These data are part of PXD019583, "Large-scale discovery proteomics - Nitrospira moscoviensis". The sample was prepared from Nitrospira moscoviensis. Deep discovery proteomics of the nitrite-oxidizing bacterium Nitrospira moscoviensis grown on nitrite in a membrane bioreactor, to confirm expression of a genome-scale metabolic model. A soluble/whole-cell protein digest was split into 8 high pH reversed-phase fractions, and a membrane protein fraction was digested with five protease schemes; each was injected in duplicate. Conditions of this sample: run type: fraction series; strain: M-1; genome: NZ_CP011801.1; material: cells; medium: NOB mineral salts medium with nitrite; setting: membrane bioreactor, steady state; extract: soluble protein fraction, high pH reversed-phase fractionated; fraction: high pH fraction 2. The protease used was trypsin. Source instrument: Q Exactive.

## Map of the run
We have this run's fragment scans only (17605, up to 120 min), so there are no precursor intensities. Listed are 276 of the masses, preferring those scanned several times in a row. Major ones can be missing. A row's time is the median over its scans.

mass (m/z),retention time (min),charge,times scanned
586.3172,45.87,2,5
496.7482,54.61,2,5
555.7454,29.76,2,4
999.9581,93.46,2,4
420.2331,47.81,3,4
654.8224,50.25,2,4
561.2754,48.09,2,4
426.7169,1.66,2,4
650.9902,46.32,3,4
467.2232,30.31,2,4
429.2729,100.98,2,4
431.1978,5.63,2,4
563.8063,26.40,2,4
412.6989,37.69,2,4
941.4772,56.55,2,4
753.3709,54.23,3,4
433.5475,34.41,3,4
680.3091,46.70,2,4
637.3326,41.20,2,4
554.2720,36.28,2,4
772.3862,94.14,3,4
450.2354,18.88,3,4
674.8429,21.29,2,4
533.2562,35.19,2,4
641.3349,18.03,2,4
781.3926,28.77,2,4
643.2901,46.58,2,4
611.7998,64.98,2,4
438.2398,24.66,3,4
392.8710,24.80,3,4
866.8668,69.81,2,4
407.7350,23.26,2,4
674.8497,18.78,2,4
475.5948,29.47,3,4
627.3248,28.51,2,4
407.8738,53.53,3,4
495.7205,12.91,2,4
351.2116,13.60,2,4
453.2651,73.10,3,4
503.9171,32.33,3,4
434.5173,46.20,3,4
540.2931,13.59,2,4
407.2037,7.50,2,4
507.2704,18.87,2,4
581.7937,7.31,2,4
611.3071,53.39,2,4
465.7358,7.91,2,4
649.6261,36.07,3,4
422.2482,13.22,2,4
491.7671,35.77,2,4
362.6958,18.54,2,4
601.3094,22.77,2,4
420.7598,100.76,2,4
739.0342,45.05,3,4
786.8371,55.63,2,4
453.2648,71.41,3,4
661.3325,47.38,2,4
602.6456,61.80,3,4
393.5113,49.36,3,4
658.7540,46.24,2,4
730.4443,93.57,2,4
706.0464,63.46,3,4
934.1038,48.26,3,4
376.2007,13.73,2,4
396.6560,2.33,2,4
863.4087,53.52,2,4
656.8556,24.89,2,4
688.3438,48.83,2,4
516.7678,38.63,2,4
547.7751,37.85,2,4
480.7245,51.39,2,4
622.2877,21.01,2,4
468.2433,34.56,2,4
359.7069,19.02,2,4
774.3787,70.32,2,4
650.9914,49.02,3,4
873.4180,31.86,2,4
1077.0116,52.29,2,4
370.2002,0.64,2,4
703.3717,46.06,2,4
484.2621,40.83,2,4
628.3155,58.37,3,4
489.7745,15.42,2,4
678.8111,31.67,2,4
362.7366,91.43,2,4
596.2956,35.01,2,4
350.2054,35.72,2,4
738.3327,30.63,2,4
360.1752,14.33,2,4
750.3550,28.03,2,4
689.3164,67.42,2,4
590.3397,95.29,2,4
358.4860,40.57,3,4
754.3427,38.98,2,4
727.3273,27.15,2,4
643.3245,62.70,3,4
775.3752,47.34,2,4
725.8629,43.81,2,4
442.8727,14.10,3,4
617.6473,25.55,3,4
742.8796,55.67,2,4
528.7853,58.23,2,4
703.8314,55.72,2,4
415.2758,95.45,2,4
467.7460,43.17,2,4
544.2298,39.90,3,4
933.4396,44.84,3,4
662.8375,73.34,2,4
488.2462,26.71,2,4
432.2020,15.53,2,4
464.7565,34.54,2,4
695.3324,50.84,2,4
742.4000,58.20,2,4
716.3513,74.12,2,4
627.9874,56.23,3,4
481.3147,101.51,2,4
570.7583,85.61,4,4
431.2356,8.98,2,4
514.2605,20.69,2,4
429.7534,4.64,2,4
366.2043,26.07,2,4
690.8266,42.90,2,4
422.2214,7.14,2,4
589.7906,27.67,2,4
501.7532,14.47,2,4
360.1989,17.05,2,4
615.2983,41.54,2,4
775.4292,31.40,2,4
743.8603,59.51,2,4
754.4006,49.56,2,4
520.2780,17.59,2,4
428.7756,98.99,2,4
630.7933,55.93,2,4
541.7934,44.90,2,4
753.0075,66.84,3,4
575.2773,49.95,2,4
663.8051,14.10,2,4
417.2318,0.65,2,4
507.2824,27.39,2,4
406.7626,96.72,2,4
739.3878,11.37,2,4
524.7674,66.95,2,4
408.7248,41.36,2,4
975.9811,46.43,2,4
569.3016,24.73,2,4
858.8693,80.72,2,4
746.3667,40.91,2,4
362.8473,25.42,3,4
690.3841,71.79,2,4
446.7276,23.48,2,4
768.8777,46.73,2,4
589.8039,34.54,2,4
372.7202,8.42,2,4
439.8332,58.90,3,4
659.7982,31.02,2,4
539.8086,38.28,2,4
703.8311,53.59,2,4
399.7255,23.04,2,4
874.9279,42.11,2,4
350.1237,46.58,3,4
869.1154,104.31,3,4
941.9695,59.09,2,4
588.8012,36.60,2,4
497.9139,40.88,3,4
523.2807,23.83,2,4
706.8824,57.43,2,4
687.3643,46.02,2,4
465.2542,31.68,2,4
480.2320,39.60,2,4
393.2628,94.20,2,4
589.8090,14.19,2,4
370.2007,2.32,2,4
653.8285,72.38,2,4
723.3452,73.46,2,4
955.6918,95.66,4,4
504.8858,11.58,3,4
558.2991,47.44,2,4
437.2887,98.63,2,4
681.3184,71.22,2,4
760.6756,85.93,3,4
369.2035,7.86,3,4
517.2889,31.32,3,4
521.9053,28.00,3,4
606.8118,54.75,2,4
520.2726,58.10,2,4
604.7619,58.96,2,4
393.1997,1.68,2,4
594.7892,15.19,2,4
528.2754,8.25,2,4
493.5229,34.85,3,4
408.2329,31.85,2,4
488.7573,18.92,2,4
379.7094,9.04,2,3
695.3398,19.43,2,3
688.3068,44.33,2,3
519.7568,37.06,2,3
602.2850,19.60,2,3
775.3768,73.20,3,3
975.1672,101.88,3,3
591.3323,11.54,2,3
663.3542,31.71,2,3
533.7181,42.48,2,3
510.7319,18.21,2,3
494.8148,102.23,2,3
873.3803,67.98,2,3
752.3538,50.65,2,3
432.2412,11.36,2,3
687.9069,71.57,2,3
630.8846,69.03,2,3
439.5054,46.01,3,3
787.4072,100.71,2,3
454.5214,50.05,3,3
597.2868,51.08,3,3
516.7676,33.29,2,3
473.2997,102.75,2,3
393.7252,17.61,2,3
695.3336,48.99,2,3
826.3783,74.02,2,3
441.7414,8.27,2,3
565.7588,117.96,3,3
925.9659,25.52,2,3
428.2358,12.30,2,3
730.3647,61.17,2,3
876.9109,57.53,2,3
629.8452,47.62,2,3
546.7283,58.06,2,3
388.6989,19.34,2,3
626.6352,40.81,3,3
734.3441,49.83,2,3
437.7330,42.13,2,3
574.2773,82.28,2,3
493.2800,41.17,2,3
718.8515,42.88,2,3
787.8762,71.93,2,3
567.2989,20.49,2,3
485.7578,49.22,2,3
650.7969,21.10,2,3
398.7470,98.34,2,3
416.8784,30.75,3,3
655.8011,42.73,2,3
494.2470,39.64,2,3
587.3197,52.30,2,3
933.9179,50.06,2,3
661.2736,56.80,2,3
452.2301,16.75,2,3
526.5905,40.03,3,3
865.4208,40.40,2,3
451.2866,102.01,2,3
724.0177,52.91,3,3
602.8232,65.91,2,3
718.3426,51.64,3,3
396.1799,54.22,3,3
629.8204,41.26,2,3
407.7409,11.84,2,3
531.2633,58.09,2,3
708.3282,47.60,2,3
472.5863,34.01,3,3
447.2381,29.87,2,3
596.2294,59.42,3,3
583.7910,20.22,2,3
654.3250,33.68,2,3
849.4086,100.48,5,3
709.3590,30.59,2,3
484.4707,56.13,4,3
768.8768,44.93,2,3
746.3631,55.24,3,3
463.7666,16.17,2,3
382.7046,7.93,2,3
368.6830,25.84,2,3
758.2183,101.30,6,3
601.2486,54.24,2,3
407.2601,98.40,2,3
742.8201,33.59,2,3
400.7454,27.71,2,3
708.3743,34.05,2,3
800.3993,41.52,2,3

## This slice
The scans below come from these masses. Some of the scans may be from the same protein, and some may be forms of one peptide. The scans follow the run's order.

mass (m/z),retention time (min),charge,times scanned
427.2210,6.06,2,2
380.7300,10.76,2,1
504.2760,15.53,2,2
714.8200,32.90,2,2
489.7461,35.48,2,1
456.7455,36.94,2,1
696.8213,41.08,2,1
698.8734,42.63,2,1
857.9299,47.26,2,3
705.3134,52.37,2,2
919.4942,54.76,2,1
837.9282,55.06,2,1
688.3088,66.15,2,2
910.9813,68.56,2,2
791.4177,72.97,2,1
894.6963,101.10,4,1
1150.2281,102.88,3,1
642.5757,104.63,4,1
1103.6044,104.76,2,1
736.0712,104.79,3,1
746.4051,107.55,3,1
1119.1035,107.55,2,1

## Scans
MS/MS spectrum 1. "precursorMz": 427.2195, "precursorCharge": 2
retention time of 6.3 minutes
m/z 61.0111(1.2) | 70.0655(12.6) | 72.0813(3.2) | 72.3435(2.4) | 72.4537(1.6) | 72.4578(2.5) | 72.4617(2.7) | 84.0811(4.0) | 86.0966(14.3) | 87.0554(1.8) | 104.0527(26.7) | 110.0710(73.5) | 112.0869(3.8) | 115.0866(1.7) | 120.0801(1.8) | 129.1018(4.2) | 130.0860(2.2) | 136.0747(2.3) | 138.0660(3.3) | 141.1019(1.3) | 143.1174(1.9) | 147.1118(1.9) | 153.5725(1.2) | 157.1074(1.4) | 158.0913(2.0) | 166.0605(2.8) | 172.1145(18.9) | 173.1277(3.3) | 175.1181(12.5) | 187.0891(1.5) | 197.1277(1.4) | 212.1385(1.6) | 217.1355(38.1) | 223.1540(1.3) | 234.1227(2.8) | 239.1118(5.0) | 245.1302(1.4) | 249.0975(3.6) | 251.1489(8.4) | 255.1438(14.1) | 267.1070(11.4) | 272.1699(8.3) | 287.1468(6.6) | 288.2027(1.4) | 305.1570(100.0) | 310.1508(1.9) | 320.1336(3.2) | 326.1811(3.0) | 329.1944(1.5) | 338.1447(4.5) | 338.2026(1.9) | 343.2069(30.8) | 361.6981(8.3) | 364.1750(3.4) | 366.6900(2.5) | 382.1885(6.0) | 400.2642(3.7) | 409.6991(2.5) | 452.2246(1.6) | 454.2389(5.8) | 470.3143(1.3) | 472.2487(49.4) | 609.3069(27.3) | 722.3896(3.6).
Peptide call: MLHEAPR
Confidence: 0.99
Protein: Pyruvate:ferredoxin oxidoreductase alpha subunit (porA, A0A0K2G8Q9)
Annotated peaks:
70.0655 → Imm-P
86.0966 → Imm-L/I
104.0527 → Imm-M
110.0710 → Imm-H
112.0869 → Imm-R-NH3
157.1074 → y1-H2O
158.0913 → y1-NH3
175.1181 → y1
217.1355 → a2
223.1540 → internal LH-CO
239.1118 → internal HE-CO
245.1302 → b2
249.0975 → internal HE-H2O
251.1489 → internal LH
255.1438 → y2-NH3
267.1070 → internal HE
272.1699 → y2
305.1570 → y5^2+
320.1336 → internal HEA-H2O
326.1811 → y3-NH3
338.1447 → internal HEA
343.2069 → y3
361.6981 → y6^2+
364.1750 → b3-H2O
382.1885 → b3
454.2389 → y4-H2O
472.2487 → y4
609.3069 → y5
722.3896 → y6

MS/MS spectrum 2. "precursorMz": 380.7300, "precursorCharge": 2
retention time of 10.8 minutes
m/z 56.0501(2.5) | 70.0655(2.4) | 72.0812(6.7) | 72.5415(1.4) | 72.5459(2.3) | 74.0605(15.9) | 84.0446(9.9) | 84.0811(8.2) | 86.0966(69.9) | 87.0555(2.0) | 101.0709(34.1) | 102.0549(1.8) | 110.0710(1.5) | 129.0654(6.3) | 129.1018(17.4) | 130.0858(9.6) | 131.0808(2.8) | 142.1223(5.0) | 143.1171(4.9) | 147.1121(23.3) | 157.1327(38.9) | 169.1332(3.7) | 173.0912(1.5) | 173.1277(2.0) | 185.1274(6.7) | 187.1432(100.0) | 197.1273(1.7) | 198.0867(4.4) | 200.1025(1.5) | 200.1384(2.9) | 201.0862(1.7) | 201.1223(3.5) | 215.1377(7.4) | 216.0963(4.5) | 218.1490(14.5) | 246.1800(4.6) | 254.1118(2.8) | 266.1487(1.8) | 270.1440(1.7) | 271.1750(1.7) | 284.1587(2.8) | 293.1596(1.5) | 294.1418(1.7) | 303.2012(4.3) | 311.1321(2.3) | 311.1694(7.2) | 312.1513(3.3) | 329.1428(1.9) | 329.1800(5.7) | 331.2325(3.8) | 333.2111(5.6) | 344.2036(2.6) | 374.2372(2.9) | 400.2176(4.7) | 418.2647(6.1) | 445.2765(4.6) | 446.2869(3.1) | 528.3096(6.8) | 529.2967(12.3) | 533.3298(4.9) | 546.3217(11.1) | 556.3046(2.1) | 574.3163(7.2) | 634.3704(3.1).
Peptide call: TIQSIAK
Confidence: 0.99
Protein: Isocitrate dehydrogenase [NAD] catalytic subunit 5, mitochondrial (IDH, A0A0K2GFJ5)
Annotated peaks:
74.0605 → a1
84.0446 → Imm-Q-NH3
84.0811 → Imm-K-NH3
86.0966 → Imm-L/I
101.0709 → Imm-Q
129.1018 → y1-H2O
130.0858 → y1-NH3
147.1121 → y1
157.1327 → internal IA-CO
185.1274 → internal IA
187.1432 → a2
197.1273 → b2-H2O
198.0867 → internal QS-H2O
200.1384 → y2-H2O
201.1223 → y2-NH3
215.1377 → b2
216.0963 → internal QS
218.1490 → y2
311.1694 → internal IQS-H2O
329.1800 → internal IQS
331.2325 → y3
400.2176 → internal QSIA
418.2647 → y4
528.3096 → y5-H2O
529.2967 → y5-NH3
546.3217 → y5

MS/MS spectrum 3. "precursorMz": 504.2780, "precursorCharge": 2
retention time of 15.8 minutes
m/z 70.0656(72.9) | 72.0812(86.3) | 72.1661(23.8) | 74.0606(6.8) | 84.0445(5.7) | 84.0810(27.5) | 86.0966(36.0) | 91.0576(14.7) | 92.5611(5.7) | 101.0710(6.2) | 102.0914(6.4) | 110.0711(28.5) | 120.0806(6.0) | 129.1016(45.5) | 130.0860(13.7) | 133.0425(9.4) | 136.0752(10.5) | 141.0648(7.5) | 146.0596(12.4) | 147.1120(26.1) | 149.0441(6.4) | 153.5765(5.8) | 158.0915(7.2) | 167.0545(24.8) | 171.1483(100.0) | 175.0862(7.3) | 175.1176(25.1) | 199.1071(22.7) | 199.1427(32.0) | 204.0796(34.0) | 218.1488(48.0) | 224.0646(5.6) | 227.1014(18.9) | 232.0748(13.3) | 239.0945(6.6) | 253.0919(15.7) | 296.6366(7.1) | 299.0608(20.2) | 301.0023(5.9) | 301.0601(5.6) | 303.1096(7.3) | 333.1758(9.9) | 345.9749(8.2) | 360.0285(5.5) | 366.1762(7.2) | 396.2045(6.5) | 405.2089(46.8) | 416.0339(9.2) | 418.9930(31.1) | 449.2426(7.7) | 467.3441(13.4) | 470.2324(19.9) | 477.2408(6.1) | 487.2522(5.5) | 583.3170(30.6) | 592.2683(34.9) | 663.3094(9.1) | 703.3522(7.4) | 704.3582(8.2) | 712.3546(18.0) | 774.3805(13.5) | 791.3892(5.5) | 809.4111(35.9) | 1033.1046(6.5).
Peptide call: VVPELHDAK
Confidence: 0.99
Protein: CRISPR-associated protein, Cas6-related (cas6, A0A0K2GAP6)
Annotated peaks:
70.0656 → Imm-P
72.0812 → Imm-V
84.0445 → Imm-E-H2O
84.0810 → Imm-K-NH3
86.0966 → Imm-L/I
110.0711 → Imm-H
129.1016 → y1-H2O
130.0860 → y1-NH3
147.1120 → y1
171.1483 → a2
199.1071 → internal PE-CO
199.1427 → b2
218.1488 → y2
227.1014 → internal PE
253.0919 → internal HD
333.1758 → y3
366.1762 → internal LHD
396.2045 → y7-H2O^2+
405.2089 → y7^2+
470.2324 → y4
477.2408 → internal PELH
583.3170 → y5
592.2683 → internal PELHD
663.3094 → internal PELHDA
712.3546 → y6
809.4111 → y7

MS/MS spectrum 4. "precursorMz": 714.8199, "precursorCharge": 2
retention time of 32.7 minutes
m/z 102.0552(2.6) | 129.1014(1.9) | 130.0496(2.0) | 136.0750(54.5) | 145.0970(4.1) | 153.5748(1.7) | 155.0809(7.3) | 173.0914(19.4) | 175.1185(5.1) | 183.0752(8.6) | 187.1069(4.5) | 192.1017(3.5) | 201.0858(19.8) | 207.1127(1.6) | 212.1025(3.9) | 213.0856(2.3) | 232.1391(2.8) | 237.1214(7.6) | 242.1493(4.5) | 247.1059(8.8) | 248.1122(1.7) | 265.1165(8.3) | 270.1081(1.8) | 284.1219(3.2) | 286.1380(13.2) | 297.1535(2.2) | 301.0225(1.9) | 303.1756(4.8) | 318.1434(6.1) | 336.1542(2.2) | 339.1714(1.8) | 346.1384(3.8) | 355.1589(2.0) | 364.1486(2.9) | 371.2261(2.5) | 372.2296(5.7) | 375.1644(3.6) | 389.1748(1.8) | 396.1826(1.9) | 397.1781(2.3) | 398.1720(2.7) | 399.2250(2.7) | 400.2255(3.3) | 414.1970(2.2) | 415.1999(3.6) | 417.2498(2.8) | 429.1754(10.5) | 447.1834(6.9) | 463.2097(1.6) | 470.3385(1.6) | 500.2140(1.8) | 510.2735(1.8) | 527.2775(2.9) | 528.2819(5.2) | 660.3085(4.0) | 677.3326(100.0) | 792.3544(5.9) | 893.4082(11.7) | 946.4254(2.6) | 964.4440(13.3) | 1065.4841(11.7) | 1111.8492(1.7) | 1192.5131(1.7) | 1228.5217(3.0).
Peptide call: EAYTATDPNYAGR
Confidence: 0.99
Protein: S-transferase (yqjG, A0A0K2GH94)
Annotated peaks:
102.0552 → a1
136.0750 → Imm-Y
173.0914 → a2
175.1185 → y1
183.0752 → b2-H2O
201.0858 → b2
212.1025 → internal PN
213.0856 → internal DP
232.1391 → y2
237.1214 → internal YT-CO
247.1059 → internal YT-H2O
265.1165 → internal YT
303.1756 → y3
336.1542 → a3
339.1714 → y6^2+
346.1384 → b3-H2O
364.1486 → b3
375.1644 → internal PNY
447.1834 → b4-H2O
660.3085 → y6-NH3
677.3326 → y6
792.3544 → y7
893.4082 → y8
946.4254 → y9-H2O
964.4440 → y9
1065.4841 → y10

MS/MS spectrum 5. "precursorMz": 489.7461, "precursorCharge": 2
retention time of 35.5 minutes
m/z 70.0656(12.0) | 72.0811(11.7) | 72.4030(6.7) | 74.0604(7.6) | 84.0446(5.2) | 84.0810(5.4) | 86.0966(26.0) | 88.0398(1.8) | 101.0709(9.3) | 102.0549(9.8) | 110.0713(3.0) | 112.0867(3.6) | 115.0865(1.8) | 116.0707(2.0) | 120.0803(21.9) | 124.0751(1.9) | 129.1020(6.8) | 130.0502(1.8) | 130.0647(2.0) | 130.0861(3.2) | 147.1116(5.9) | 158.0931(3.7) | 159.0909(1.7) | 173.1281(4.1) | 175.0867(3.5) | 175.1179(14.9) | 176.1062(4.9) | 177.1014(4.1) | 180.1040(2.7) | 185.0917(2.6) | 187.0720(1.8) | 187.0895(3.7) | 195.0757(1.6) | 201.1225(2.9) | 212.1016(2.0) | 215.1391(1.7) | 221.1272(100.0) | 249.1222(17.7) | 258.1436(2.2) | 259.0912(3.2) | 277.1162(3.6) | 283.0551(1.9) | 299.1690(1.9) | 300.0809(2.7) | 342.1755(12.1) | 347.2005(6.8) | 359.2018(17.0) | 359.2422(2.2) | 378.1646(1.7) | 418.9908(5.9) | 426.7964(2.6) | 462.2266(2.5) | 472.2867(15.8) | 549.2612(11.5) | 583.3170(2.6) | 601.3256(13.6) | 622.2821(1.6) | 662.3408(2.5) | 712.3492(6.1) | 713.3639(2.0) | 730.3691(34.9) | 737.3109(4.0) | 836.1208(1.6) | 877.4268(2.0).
Peptide call: TFEELPSR
Confidence: 0.99
Protein: Anthranilate synthase component 1 (trpE, A0A0K2GCN8)
Annotated peaks:
70.0656 → Imm-P
74.0604 → a1
84.0446 → Imm-E-H2O
86.0966 → Imm-L/I
102.0549 → Imm-E
112.0867 → Imm-R-NH3
120.0803 → Imm-F
158.0931 → y1-NH3
175.1179 → y1
185.0917 → internal PS
221.1272 → a2
249.1222 → b2
259.0912 → internal EE
277.1162 → internal FE
342.1755 → y3-NH3
359.2018 → y3
378.1646 → b3
472.2867 → y4
583.3170 → y5-H2O
601.3256 → y5
730.3691 → y6

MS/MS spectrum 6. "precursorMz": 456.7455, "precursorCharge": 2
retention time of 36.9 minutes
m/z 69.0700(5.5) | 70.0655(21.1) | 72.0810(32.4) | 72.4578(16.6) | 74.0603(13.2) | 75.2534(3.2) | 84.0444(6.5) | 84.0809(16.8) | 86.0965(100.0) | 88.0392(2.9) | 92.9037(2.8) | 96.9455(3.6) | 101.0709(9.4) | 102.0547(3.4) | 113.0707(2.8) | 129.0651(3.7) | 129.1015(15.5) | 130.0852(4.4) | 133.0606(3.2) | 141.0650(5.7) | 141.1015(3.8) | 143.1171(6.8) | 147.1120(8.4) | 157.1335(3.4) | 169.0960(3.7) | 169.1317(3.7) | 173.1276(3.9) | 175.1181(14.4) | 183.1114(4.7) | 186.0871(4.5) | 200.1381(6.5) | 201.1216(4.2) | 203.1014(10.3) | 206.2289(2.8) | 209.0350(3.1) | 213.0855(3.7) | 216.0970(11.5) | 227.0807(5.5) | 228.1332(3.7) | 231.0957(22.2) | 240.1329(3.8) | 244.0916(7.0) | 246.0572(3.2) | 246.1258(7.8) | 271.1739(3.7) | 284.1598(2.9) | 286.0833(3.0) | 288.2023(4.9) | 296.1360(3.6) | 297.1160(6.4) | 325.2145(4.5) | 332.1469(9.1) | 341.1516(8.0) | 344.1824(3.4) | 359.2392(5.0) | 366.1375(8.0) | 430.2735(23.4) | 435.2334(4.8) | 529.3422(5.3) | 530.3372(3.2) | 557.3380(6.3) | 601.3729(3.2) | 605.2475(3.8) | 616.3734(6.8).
Peptide call: [-17.0265]-QGQSVAALR
Confidence: 0.99
Protein: Bifunctional protein GlmU (glmU, A0A0K2GFU2)
Annotated peaks:
72.0810 → Imm-V
84.0444 → a1
86.0965 → Imm-L/I
101.0709 → Imm-Q
141.0650 → a2
175.1181 → y1
186.0871 → internal GQ
216.0970 → internal QS
271.1739 → y2-NH3
288.2023 → y2
297.1160 → b3
359.2392 → y3
366.1375 → b4-H2O
430.2735 → y4
529.3422 → y5
616.3734 → y6

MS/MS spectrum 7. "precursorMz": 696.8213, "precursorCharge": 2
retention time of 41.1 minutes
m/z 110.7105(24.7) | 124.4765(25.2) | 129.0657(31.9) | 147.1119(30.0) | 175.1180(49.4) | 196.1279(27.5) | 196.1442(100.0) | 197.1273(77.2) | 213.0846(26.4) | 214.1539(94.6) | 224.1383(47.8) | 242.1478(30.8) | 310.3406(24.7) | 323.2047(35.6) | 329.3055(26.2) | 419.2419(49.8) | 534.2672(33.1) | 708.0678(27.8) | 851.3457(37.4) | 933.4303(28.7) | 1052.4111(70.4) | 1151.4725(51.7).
Peptide call: QIVSNSDDDLMR
Confidence: 0.99
Protein: S-transferase (yqjG, A0A0K2GH94)
Annotated peaks:
175.1180 → y1
214.1539 → a2
224.1383 → b2-H2O
242.1478 → b2
323.2047 → b3-H2O
419.2419 → y3
534.2672 → y4
851.3457 → y7
1052.4111 → y9
1151.4725 → y10

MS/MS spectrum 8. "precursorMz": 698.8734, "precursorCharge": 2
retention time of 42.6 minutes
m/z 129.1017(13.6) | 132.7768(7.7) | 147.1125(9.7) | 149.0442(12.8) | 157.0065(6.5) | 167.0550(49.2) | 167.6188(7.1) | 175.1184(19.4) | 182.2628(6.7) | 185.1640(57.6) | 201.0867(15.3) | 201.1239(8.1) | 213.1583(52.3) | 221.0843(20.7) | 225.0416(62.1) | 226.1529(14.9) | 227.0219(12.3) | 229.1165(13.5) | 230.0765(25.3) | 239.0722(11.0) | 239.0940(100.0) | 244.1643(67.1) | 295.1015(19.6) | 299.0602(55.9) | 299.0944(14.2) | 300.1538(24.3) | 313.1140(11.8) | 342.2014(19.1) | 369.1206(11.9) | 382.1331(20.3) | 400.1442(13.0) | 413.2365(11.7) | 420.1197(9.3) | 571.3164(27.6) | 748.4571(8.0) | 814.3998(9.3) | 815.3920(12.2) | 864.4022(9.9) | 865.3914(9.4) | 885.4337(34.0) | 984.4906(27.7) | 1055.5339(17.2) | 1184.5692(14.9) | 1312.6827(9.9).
Peptide call: LVEAVADQPGIER
Confidence: 0.99
Protein: tRNA-2-methylthio-N(6)-dimethylallyladenosine synthase (miaB, A0A0K2GCN9)
Annotated peaks:
175.1184 → y1
185.1640 → a2
213.1583 → b2
300.1538 → internal VEA
342.2014 → b3
413.2365 → b4
571.3164 → y5
814.3998 → y7
885.4337 → y8
984.4906 → y9
1055.5339 → y10
1184.5692 → y11

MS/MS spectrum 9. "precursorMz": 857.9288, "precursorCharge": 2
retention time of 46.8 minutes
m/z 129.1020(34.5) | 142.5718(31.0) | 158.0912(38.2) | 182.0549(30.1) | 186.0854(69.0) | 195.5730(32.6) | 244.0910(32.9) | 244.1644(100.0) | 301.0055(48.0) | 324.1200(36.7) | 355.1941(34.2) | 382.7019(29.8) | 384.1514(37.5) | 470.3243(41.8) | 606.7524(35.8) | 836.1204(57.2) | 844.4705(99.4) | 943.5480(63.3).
Peptide call: NASENQQVSLTGIEPK
Confidence: 0.90
Protein: Putative Lipoprotein, TraT related (NITMOv2_4832, A0A0K2GJR9)
Annotated peaks:
129.1020 → y1-H2O
158.0912 → a2
186.0854 → b2
244.0910 → internal EN
244.1644 → y2
355.1941 → y3-H2O
384.1514 → b4-H2O
844.4705 → y8
943.5480 → y9

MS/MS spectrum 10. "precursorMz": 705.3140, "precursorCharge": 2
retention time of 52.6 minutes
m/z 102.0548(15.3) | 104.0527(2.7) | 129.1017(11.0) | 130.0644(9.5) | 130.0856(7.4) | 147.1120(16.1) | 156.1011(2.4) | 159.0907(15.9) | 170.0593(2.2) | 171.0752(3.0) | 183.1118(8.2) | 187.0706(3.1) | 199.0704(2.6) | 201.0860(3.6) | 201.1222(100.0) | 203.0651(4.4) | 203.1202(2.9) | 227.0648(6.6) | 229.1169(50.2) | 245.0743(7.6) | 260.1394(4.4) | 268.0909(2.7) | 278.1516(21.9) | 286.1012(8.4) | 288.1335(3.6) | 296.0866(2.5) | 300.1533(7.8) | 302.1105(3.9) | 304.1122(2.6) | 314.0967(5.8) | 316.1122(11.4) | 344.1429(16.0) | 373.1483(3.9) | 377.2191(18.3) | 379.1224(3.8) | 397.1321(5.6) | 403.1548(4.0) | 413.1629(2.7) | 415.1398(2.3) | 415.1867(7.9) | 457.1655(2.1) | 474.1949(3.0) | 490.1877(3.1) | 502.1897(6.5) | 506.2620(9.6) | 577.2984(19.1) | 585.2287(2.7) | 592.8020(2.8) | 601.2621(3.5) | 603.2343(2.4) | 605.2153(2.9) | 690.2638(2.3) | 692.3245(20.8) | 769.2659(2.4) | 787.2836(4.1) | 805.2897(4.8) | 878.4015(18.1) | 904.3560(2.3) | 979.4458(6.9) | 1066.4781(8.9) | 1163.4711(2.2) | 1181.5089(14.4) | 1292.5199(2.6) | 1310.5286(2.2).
Peptide call: VEDSTWDAEVMK
Confidence: 0.99
Protein: Thioredoxin (trxA, A0A0K2GBA9)
Annotated peaks:
102.0548 → Imm-E
104.0527 → Imm-M
129.1017 → y1-H2O
130.0856 → y1-NH3
147.1120 → y1
159.0907 → Imm-W
187.0706 → internal DA
201.0860 → internal AE
201.1222 → a2
203.0651 → internal DS
227.0648 → internal ED-H2O
229.1169 → b2
245.0743 → internal ED
260.1394 → y2-H2O
278.1516 → y2
286.1012 → internal DST-H2O
288.1335 → internal TW
300.1533 → internal AEV
302.1105 → internal WD
304.1122 → internal DST
316.1122 → internal DAE
344.1429 → b3
373.1483 → internal WDA
377.2191 → y3
413.1629 → b4-H2O
474.1949 → internal TWDA
490.1877 → internal DSTW
502.1897 → internal WDAE
506.2620 → y4
577.2984 → y5
692.3245 → y6
878.4015 → y7
904.3560 → b8
979.4458 → y8
1066.4781 → y9
1181.5089 → y10

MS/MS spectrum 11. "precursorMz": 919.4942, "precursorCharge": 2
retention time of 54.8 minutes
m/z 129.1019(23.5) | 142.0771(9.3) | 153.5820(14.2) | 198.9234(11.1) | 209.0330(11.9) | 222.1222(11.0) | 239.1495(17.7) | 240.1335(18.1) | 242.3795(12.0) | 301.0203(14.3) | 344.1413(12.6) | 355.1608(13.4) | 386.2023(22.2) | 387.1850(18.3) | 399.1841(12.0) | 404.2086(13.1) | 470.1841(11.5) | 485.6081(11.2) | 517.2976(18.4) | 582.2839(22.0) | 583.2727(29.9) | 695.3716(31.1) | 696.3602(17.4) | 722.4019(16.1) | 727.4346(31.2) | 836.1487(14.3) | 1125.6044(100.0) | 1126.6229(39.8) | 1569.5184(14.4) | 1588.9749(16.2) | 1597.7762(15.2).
Peptide call: QKDLDIPEATPIIQEK
Confidence: 0.90
Protein: Putative Lipoprotein, TraT related (NITMOv2_4832, A0A0K2GJR9)
Annotated peaks:
129.1019 → y1-H2O
239.1495 → b2-H2O
240.1335 → b2-NH3
355.1608 → b3-NH3
386.2023 → y3-H2O
387.1850 → y3-NH3
399.1841 → internal PEAT
404.2086 → y3
517.2976 → y4
582.2839 → b5-H2O
583.2727 → b5-NH3
695.3716 → b6-H2O
696.3602 → b6-NH3
727.4346 → y6
1125.6044 → y10

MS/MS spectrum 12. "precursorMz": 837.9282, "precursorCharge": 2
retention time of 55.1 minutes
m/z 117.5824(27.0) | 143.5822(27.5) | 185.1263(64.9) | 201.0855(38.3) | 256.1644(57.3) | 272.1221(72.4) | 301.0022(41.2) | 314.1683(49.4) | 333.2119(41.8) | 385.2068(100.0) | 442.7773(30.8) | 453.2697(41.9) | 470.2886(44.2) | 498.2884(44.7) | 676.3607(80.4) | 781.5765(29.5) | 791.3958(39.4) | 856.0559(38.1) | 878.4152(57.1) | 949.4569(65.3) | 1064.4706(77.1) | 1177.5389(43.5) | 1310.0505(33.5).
Peptide call: LAAELLDASN[+0.9840]NTGASVK
Confidence: 0.95
Protein: Small ribosomal subunit protein uS7 (rpsG, A0A0K2G9L3)
Annotated peaks:
185.1263 → b2
201.0855 → internal AE
256.1644 → b3
272.1221 → internal AAE
314.1683 → internal AEL
333.2119 → y3
385.2068 → b4
498.2884 → b5
676.3607 → y7
791.3958 → y8
878.4152 → y9
949.4569 → y10
1064.4706 → y11

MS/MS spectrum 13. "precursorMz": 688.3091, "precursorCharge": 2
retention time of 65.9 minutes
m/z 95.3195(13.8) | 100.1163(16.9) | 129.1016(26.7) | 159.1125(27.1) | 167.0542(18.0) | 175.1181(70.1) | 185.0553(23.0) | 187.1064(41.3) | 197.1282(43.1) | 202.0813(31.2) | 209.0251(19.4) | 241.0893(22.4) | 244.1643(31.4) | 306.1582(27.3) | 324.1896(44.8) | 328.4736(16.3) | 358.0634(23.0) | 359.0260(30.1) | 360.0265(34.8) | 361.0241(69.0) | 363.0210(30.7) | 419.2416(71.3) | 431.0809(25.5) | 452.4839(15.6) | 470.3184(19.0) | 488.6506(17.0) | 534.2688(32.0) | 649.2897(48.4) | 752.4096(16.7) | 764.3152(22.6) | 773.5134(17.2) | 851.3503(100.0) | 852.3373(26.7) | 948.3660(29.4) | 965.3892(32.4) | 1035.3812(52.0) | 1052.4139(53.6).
Against scan 7, the neutral mass is about 17.02 Da lighter. Shared peaks include scan 7's y1, y3, y4, y7 and y9.
Peptide call: [-17.0265]-QIVSNSDDDLMR
Confidence: 0.99
Protein: S-transferase (yqjG, A0A0K2GH94)
Annotated peaks:
159.1125 → internal VS-CO
175.1181 → y1
187.1064 → internal VS
197.1282 → a2
202.0813 → internal SN
306.1582 → y2
324.1896 → b3
419.2416 → y3
534.2688 → y4
649.2897 → y5
764.3152 → y6
851.3503 → y7
948.3660 → y8-NH3
965.3892 → y8
1035.3812 → y9-NH3
1052.4139 → y9

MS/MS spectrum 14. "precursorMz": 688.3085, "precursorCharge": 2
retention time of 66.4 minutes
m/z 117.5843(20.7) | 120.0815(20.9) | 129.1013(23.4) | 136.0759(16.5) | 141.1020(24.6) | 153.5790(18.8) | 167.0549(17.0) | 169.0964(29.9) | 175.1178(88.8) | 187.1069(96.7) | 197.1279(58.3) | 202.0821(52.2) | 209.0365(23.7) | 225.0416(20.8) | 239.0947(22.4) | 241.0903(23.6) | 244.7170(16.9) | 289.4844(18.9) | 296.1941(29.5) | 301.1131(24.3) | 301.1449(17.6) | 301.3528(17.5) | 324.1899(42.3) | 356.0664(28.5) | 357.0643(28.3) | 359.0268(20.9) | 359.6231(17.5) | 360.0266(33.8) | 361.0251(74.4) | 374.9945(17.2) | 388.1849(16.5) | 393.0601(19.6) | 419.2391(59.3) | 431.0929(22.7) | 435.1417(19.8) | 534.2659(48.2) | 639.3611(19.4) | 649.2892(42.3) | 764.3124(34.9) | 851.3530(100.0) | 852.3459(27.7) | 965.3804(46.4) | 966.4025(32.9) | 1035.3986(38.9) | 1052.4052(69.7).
Same precursor as scan 13 and at about the same time. Shared peaks include scan 13's y1, y3, y4, y5, y6, y7, y8 and y9.
Peptide call: [-17.0265]-QIVSNSDDDLMR
Confidence: 0.99
Protein: S-transferase (yqjG, A0A0K2GH94)
Annotated peaks:
175.1178 → y1
197.1279 → a2
296.1941 → a3
324.1899 → b3
419.2391 → y3
534.2659 → y4
649.2892 → y5
764.3124 → y6
851.3530 → y7
965.3804 → y8
1035.3986 → y9-NH3
1052.4052 → y9

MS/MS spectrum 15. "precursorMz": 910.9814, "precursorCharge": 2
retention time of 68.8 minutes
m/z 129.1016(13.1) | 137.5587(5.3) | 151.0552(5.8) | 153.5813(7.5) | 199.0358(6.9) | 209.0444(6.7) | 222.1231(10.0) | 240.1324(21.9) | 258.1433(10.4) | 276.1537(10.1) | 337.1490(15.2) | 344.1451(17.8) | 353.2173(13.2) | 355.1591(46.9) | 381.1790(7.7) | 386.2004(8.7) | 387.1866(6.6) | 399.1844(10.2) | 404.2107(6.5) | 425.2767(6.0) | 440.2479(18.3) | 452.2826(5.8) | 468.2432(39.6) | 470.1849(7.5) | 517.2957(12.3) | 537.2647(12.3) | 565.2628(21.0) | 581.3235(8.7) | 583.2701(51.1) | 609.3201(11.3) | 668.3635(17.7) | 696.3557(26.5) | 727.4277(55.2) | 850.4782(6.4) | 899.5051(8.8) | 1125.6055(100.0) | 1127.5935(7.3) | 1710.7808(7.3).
Compared with scan 11, this peptide measures about 17.03 Da lighter. Shared peaks include scan 11's y3, y4, y6 and y10.
Peptide call: [-17.0265]-QKDLDIPEATPIIQEK
Confidence: 0.99
Protein: Putative Lipoprotein, TraT related (NITMOv2_4832, A0A0K2GJR9)
Annotated peaks:
129.1016 → y1-H2O
222.1231 → b2-H2O
240.1324 → b2
258.1433 → y2-H2O
276.1537 → y2
337.1490 → b3-H2O
344.1451 → internal DLD
355.1591 → b3
386.2004 → y3-H2O
387.1866 → y3-NH3
399.1844 → internal PEAT
404.2107 → y3
425.2767 → internal TPII
440.2479 → a4
452.2826 → internal PIIQ
468.2432 → b4
517.2957 → y4
565.2628 → b5-H2O
581.3235 → internal PIIQE
583.2701 → b5
609.3201 → internal PEATPI
668.3635 → y12-H2O^2+
696.3557 → b6
727.4277 → y6
899.5051 → y8
1125.6055 → y10

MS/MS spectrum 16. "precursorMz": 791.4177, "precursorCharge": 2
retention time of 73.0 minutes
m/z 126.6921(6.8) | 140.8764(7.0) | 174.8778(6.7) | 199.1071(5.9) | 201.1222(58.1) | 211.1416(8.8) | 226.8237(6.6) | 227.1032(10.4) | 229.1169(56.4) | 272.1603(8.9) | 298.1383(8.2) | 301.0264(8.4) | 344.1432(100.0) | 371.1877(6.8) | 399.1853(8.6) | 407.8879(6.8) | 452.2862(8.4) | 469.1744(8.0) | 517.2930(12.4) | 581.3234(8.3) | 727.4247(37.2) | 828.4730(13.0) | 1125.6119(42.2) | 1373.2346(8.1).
Relative to scan 11, this peptide measures about 256.15 Da lighter. Recurring here: that scan's y4, y6 and y10.
Peptide call: DLDIPEATPIIQEK
Confidence: 0.90
Protein: Putative Lipoprotein, TraT related (NITMOv2_4832, A0A0K2GJR9)
Annotated peaks:
199.1071 → internal TP
201.1222 → a2
211.1416 → internal IP
229.1169 → b2
298.1383 → internal PEA
344.1432 → b3
371.1877 → internal IQE
399.1853 → internal PEAT
452.2862 → internal PIIQ
517.2930 → y4
581.3234 → internal PIIQE
727.4247 → y6
828.4730 → y7
1125.6119 → y10

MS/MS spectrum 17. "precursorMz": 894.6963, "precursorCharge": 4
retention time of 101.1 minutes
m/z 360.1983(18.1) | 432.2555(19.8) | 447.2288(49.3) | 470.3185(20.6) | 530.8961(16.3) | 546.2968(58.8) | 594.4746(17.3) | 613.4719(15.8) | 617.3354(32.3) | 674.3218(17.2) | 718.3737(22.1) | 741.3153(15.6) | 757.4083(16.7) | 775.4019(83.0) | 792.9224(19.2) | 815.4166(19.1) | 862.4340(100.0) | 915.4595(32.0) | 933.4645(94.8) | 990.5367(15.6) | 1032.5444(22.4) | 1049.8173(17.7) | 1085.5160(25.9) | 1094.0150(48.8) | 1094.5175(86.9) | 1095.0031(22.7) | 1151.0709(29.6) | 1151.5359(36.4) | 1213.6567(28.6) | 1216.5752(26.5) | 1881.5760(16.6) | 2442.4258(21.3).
Peptide call: KHSIYWLNGLIDTENTDADIMIVASGTAVSQGR
Confidence: 0.90
Protein: Pyruvate:ferredoxin oxidoreductase alpha subunit (porA, A0A0K2G8Q9)
Annotated peaks:
360.1983 → y3
447.2288 → y4
546.2968 → y5
617.3354 → y6
718.3737 → y7
775.4019 → y8
815.4166 → b6
862.4340 → y9
915.4595 → y10-H2O
933.4645 → y10
1032.5444 → y11
1094.0150 → b19^2+
1094.5175 → b19^2+ 13C

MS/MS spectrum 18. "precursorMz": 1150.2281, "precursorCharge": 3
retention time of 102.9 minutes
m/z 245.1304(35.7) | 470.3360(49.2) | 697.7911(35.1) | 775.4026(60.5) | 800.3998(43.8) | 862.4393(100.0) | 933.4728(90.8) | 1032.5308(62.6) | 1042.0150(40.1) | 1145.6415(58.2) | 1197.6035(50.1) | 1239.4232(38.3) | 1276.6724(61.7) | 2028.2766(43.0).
Peptide call: HSIYWLNGLIDTENTDADIMIVASGTAVSQGR selected as M+1
Confidence: 0.55
Protein: Pyruvate:ferredoxin oxidoreductase alpha subunit (porA, A0A0K2G8Q9), if the peptide is right
Annotated peaks:
245.1304 → internal IM
775.4026 → y8
800.3998 → b6
862.4393 → y9
933.4728 → y10
1032.5308 → y11
1145.6415 → y12
1276.6724 → y13

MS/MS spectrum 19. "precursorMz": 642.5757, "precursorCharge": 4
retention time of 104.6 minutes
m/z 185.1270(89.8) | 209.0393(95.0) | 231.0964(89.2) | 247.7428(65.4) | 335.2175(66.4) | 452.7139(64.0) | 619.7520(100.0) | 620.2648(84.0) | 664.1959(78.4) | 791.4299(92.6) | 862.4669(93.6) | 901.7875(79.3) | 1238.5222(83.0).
Peptide call: LSHMGYADTFDVIAALAATEMVLK
Confidence: 0.60
Protein: Serine-glyoxylate transaminase (sgaA, A0A0K2GGS4), if the peptide is right
Annotated peaks:
619.7520 → b11^2+
791.4299 → y7
862.4669 → y8
1238.5222 → b11

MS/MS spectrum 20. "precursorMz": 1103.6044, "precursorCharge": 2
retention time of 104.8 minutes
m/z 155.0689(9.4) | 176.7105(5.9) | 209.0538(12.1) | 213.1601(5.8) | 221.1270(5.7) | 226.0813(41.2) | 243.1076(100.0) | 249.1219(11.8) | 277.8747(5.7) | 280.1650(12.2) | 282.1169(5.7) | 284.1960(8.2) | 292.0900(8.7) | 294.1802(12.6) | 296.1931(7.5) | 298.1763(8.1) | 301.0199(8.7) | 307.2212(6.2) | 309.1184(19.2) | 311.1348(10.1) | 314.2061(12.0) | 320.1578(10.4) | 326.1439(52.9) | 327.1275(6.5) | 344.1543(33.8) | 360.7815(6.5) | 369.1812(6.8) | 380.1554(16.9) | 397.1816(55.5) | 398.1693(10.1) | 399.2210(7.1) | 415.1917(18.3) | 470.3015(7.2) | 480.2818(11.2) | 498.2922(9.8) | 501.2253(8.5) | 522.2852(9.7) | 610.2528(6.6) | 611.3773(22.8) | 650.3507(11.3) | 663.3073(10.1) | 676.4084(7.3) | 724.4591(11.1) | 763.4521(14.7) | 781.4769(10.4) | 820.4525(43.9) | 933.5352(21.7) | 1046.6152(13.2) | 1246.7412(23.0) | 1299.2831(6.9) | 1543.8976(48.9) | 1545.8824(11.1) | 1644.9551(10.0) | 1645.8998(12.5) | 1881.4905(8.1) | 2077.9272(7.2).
Peptide call: NQTAFTPTVSLIIGLQEVFK
Confidence: 0.99
Protein: Serine-glyoxylate transaminase (sgaA, A0A0K2GGS4)
Annotated peaks:
221.1270 → internal FT-CO
226.0813 → b2-NH3
243.1076 → b2
249.1219 → internal FT
280.1650 → internal PTV-H2O
284.1960 → internal IIG
294.1802 → y2
296.1931 → internal SLI-H2O
298.1763 → internal PTV
314.2061 → internal SLI
320.1578 → internal TAF
326.1439 → b3-H2O
327.1275 → b3-NH3
344.1543 → b3
397.1816 → b4-H2O
398.1693 → b4-NH3
399.2210 → internal TPTV
415.1917 → b4
498.2922 → internal PTVSL
522.2852 → y4
611.3773 → internal PTVSLI
650.3507 → y5
663.3073 → b6
763.4521 → y14-H2O^2+
820.4525 → y7
933.5352 → y8
1046.6152 → y9
1246.7412 → y11
1543.8976 → y14
1644.9551 → y15

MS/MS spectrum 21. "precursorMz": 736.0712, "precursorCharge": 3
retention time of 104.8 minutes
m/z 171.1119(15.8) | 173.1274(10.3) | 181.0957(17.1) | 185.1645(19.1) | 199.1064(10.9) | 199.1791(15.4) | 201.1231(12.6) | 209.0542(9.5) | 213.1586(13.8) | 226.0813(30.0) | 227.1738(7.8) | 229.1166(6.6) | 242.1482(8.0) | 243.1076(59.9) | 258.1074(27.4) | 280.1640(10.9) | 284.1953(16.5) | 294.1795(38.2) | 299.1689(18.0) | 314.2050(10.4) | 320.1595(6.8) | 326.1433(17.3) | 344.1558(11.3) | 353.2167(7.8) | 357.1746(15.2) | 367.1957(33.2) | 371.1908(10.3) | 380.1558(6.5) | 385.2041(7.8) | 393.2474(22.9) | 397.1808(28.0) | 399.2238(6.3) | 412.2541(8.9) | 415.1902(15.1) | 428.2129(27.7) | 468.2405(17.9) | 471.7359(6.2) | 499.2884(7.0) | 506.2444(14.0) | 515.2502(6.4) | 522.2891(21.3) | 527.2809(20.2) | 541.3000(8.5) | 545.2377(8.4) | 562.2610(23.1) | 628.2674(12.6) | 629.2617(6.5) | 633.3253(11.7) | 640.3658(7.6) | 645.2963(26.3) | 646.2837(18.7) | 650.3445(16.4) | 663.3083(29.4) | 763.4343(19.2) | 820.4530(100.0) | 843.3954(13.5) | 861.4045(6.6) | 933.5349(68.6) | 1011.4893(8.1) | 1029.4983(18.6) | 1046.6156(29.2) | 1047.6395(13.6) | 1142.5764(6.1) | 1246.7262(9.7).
The same neutral mass as scan 20, in a different charge state and at about the same time. Shared peaks include that scan's b6, y2, y4, y5, y7, y8, y9 and y11.
Peptide call: NQTAFTPTVSLIIGLQEVFK
Confidence: 0.99
Protein: Serine-glyoxylate transaminase (sgaA, A0A0K2GGS4)
Annotated peaks:
171.1119 → internal IG
173.1274 → internal TV-CO
181.0957 → internal TP-H2O
199.1064 → internal TP
199.1791 → internal LI-CO
201.1231 → internal TV
226.0813 → b2-NH3
227.1738 → internal LI
229.1166 → internal EV
242.1482 → internal LQ
243.1076 → b2
258.1074 → internal QE
284.1953 → internal IIG
294.1795 → y2
299.1689 → internal GLQ
314.2050 → internal SLI
320.1595 → internal TAF
326.1433 → b3-H2O
344.1558 → b3
357.1746 → internal QEV
371.1908 → internal LQE
385.2041 → internal PTVS
393.2474 → y3
397.1808 → b4-H2O
399.2238 → internal TPTV
412.2541 → internal IGLQ
415.1902 → b4
428.2129 → internal GLQE
522.2891 → y4
545.2377 → b5-NH3
562.2610 → b5
633.3253 → y5-NH3
645.2963 → b6-H2O
646.2837 → b6-NH3
650.3445 → y5
663.3083 → b6
763.4343 → y6
820.4530 → y7
843.3954 → b8-H2O
861.4045 → b8
933.5349 → y8
1029.4983 → b10-H2O
1046.6156 → y9
1142.5764 → b11-H2O
1246.7262 → y11

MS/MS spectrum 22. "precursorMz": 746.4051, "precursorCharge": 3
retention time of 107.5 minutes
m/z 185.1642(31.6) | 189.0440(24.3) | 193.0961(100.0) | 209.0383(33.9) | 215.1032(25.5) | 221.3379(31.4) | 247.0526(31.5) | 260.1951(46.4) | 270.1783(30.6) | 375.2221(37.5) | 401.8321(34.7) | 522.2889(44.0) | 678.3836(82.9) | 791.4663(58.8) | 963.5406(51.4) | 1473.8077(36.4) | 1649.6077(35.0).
Peptide call: GYDNTILVVDAITALGVFDIK
Confidence: 0.90
Protein: Serine-glyoxylate transaminase (sgaA, A0A0K2GGS4)
Annotated peaks:
193.0961 → a2
215.1032 → internal VD
260.1951 → y2
270.1783 → internal LGV
375.2221 → y3
522.2889 → y4
678.3836 → y6
791.4663 → y7
963.5406 → y9

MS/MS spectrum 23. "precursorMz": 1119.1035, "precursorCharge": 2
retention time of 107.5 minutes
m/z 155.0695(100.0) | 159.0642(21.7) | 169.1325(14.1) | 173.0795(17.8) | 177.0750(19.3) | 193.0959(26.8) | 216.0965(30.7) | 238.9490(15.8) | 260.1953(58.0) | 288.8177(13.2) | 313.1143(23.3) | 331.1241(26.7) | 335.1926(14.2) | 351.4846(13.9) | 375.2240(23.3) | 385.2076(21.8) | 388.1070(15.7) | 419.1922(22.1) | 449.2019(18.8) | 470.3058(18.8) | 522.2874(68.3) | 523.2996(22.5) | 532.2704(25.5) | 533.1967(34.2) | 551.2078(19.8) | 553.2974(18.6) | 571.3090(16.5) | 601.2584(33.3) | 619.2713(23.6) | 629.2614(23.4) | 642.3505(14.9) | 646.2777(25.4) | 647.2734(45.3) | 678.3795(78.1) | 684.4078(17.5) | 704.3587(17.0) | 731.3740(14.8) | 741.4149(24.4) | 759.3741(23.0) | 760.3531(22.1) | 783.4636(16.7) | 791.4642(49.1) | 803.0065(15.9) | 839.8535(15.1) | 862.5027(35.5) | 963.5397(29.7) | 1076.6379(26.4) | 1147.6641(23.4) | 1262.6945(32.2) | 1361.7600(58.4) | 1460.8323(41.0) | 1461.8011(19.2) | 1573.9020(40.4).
Same neutral mass as scan 22, at another charge and at about the same time. The peaks in common include that scan's y2, y3, y4, y6, y7 and y9.
Peptide call: GYDNTILVVDAITALGVFDIK
Confidence: 0.99
Protein: Serine-glyoxylate transaminase (sgaA, A0A0K2GGS4)
Annotated peaks:
193.0959 → a2
216.0965 → internal NT
260.1953 → y2
313.1143 → internal DNT-H2O
331.1241 → internal DNT
375.2240 → y3
385.2076 → internal VVDA
419.1922 → internal GVFD
522.2874 → y4
533.1967 → b5-H2O
551.2078 → b5
646.2777 → b6-H2O
647.2734 → b6-NH3
678.3795 → y6
759.3741 → b7-H2O
760.3531 → b7-NH3
791.4642 → y7
862.5027 → y8
963.5397 → y9
1076.6379 → y10
1147.6641 → y11
1262.6945 → y12
1361.7600 → y13
1460.8323 → y14
1573.9020 → y15

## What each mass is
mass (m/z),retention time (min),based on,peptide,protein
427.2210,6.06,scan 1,MLHEAPR,porA
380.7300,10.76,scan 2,TIQSIAK,IDH
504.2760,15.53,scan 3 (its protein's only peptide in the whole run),VVPELHDAK,cas6 (rests on one peptide)
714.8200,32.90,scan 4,EAYTATDPNYAGR,yqjG
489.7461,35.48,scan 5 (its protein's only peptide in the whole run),TFEELPSR,trpE (rests on one peptide)
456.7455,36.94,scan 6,[-17.0265]-QGQSVAALR,glmU
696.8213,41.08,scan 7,QIVSNSDDDLMR,yqjG
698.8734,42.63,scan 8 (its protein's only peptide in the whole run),LVEAVADQPGIER,miaB (rests on one peptide)
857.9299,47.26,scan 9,NASENQQVSLTGIEPK,"Putative Lipoprotein, TraT related (A0A0K2GJR9)"
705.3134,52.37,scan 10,VEDSTWDAEVMK,trxA
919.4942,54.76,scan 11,QKDLDIPEATPIIQEK,"Putative Lipoprotein, TraT related (A0A0K2GJR9)"
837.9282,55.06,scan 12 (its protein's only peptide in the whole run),LAAELLDASN[+0.9840]NTGASVK,rpsG (rests on one peptide)
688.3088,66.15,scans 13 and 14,[-17.0265]-QIVSNSDDDLMR,yqjG
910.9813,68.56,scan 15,[-17.0265]-QKDLDIPEATPIIQEK,"Putative Lipoprotein, TraT related (A0A0K2GJR9)"
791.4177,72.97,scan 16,DLDIPEATPIIQEK,"Putative Lipoprotein, TraT related (A0A0K2GJR9)"
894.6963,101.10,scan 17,KHSIYWLNGLIDTENTDADIMIVASGTAVSQGR,porA
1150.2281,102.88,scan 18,HSIYWLNGLIDTENTDADIMIVASGTAVSQGR selected as M+1 (uncertain),"porA, if the peptide is right"
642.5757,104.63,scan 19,LSHMGYADTFDVIAALAATEMVLK (uncertain),"sgaA, if the peptide is right"
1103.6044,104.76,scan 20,NQTAFTPTVSLIIGLQEVFK,sgaA
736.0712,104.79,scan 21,NQTAFTPTVSLIIGLQEVFK,sgaA
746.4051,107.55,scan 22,GYDNTILVVDAITALGVFDIK,sgaA
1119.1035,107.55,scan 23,GYDNTILVVDAITALGVFDIK,sgaA

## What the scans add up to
- Scans 1 and 17: 2 peptides of Pyruvate:ferredoxin oxidoreductase alpha subunit (porA, A0A0K2G8Q9). These scans cover residues 24-30 and 270-302 of its 403 residues. Scan 18 may belong here too.
- Scans 4, 7, 13 and 14: 2 peptides of S-transferase (yqjG, A0A0K2GH94). These scans cover residues 105-117 and 130-141 of its 314 residues.
- Scans 9, 11, 15 and 16: 3 peptides of Putative Lipoprotein, TraT related (NITMOv2_4832, A0A0K2GJR9). These scans cover residues 45-60 and 201-216 of its 225 residues.
- Scans 20, 21, 22 and 23: 2 peptides of Serine-glyoxylate transaminase (sgaA, A0A0K2GGS4). These scans cover residues 156-176 and 234-253 of its 380 residues. Scan 19 may belong here too.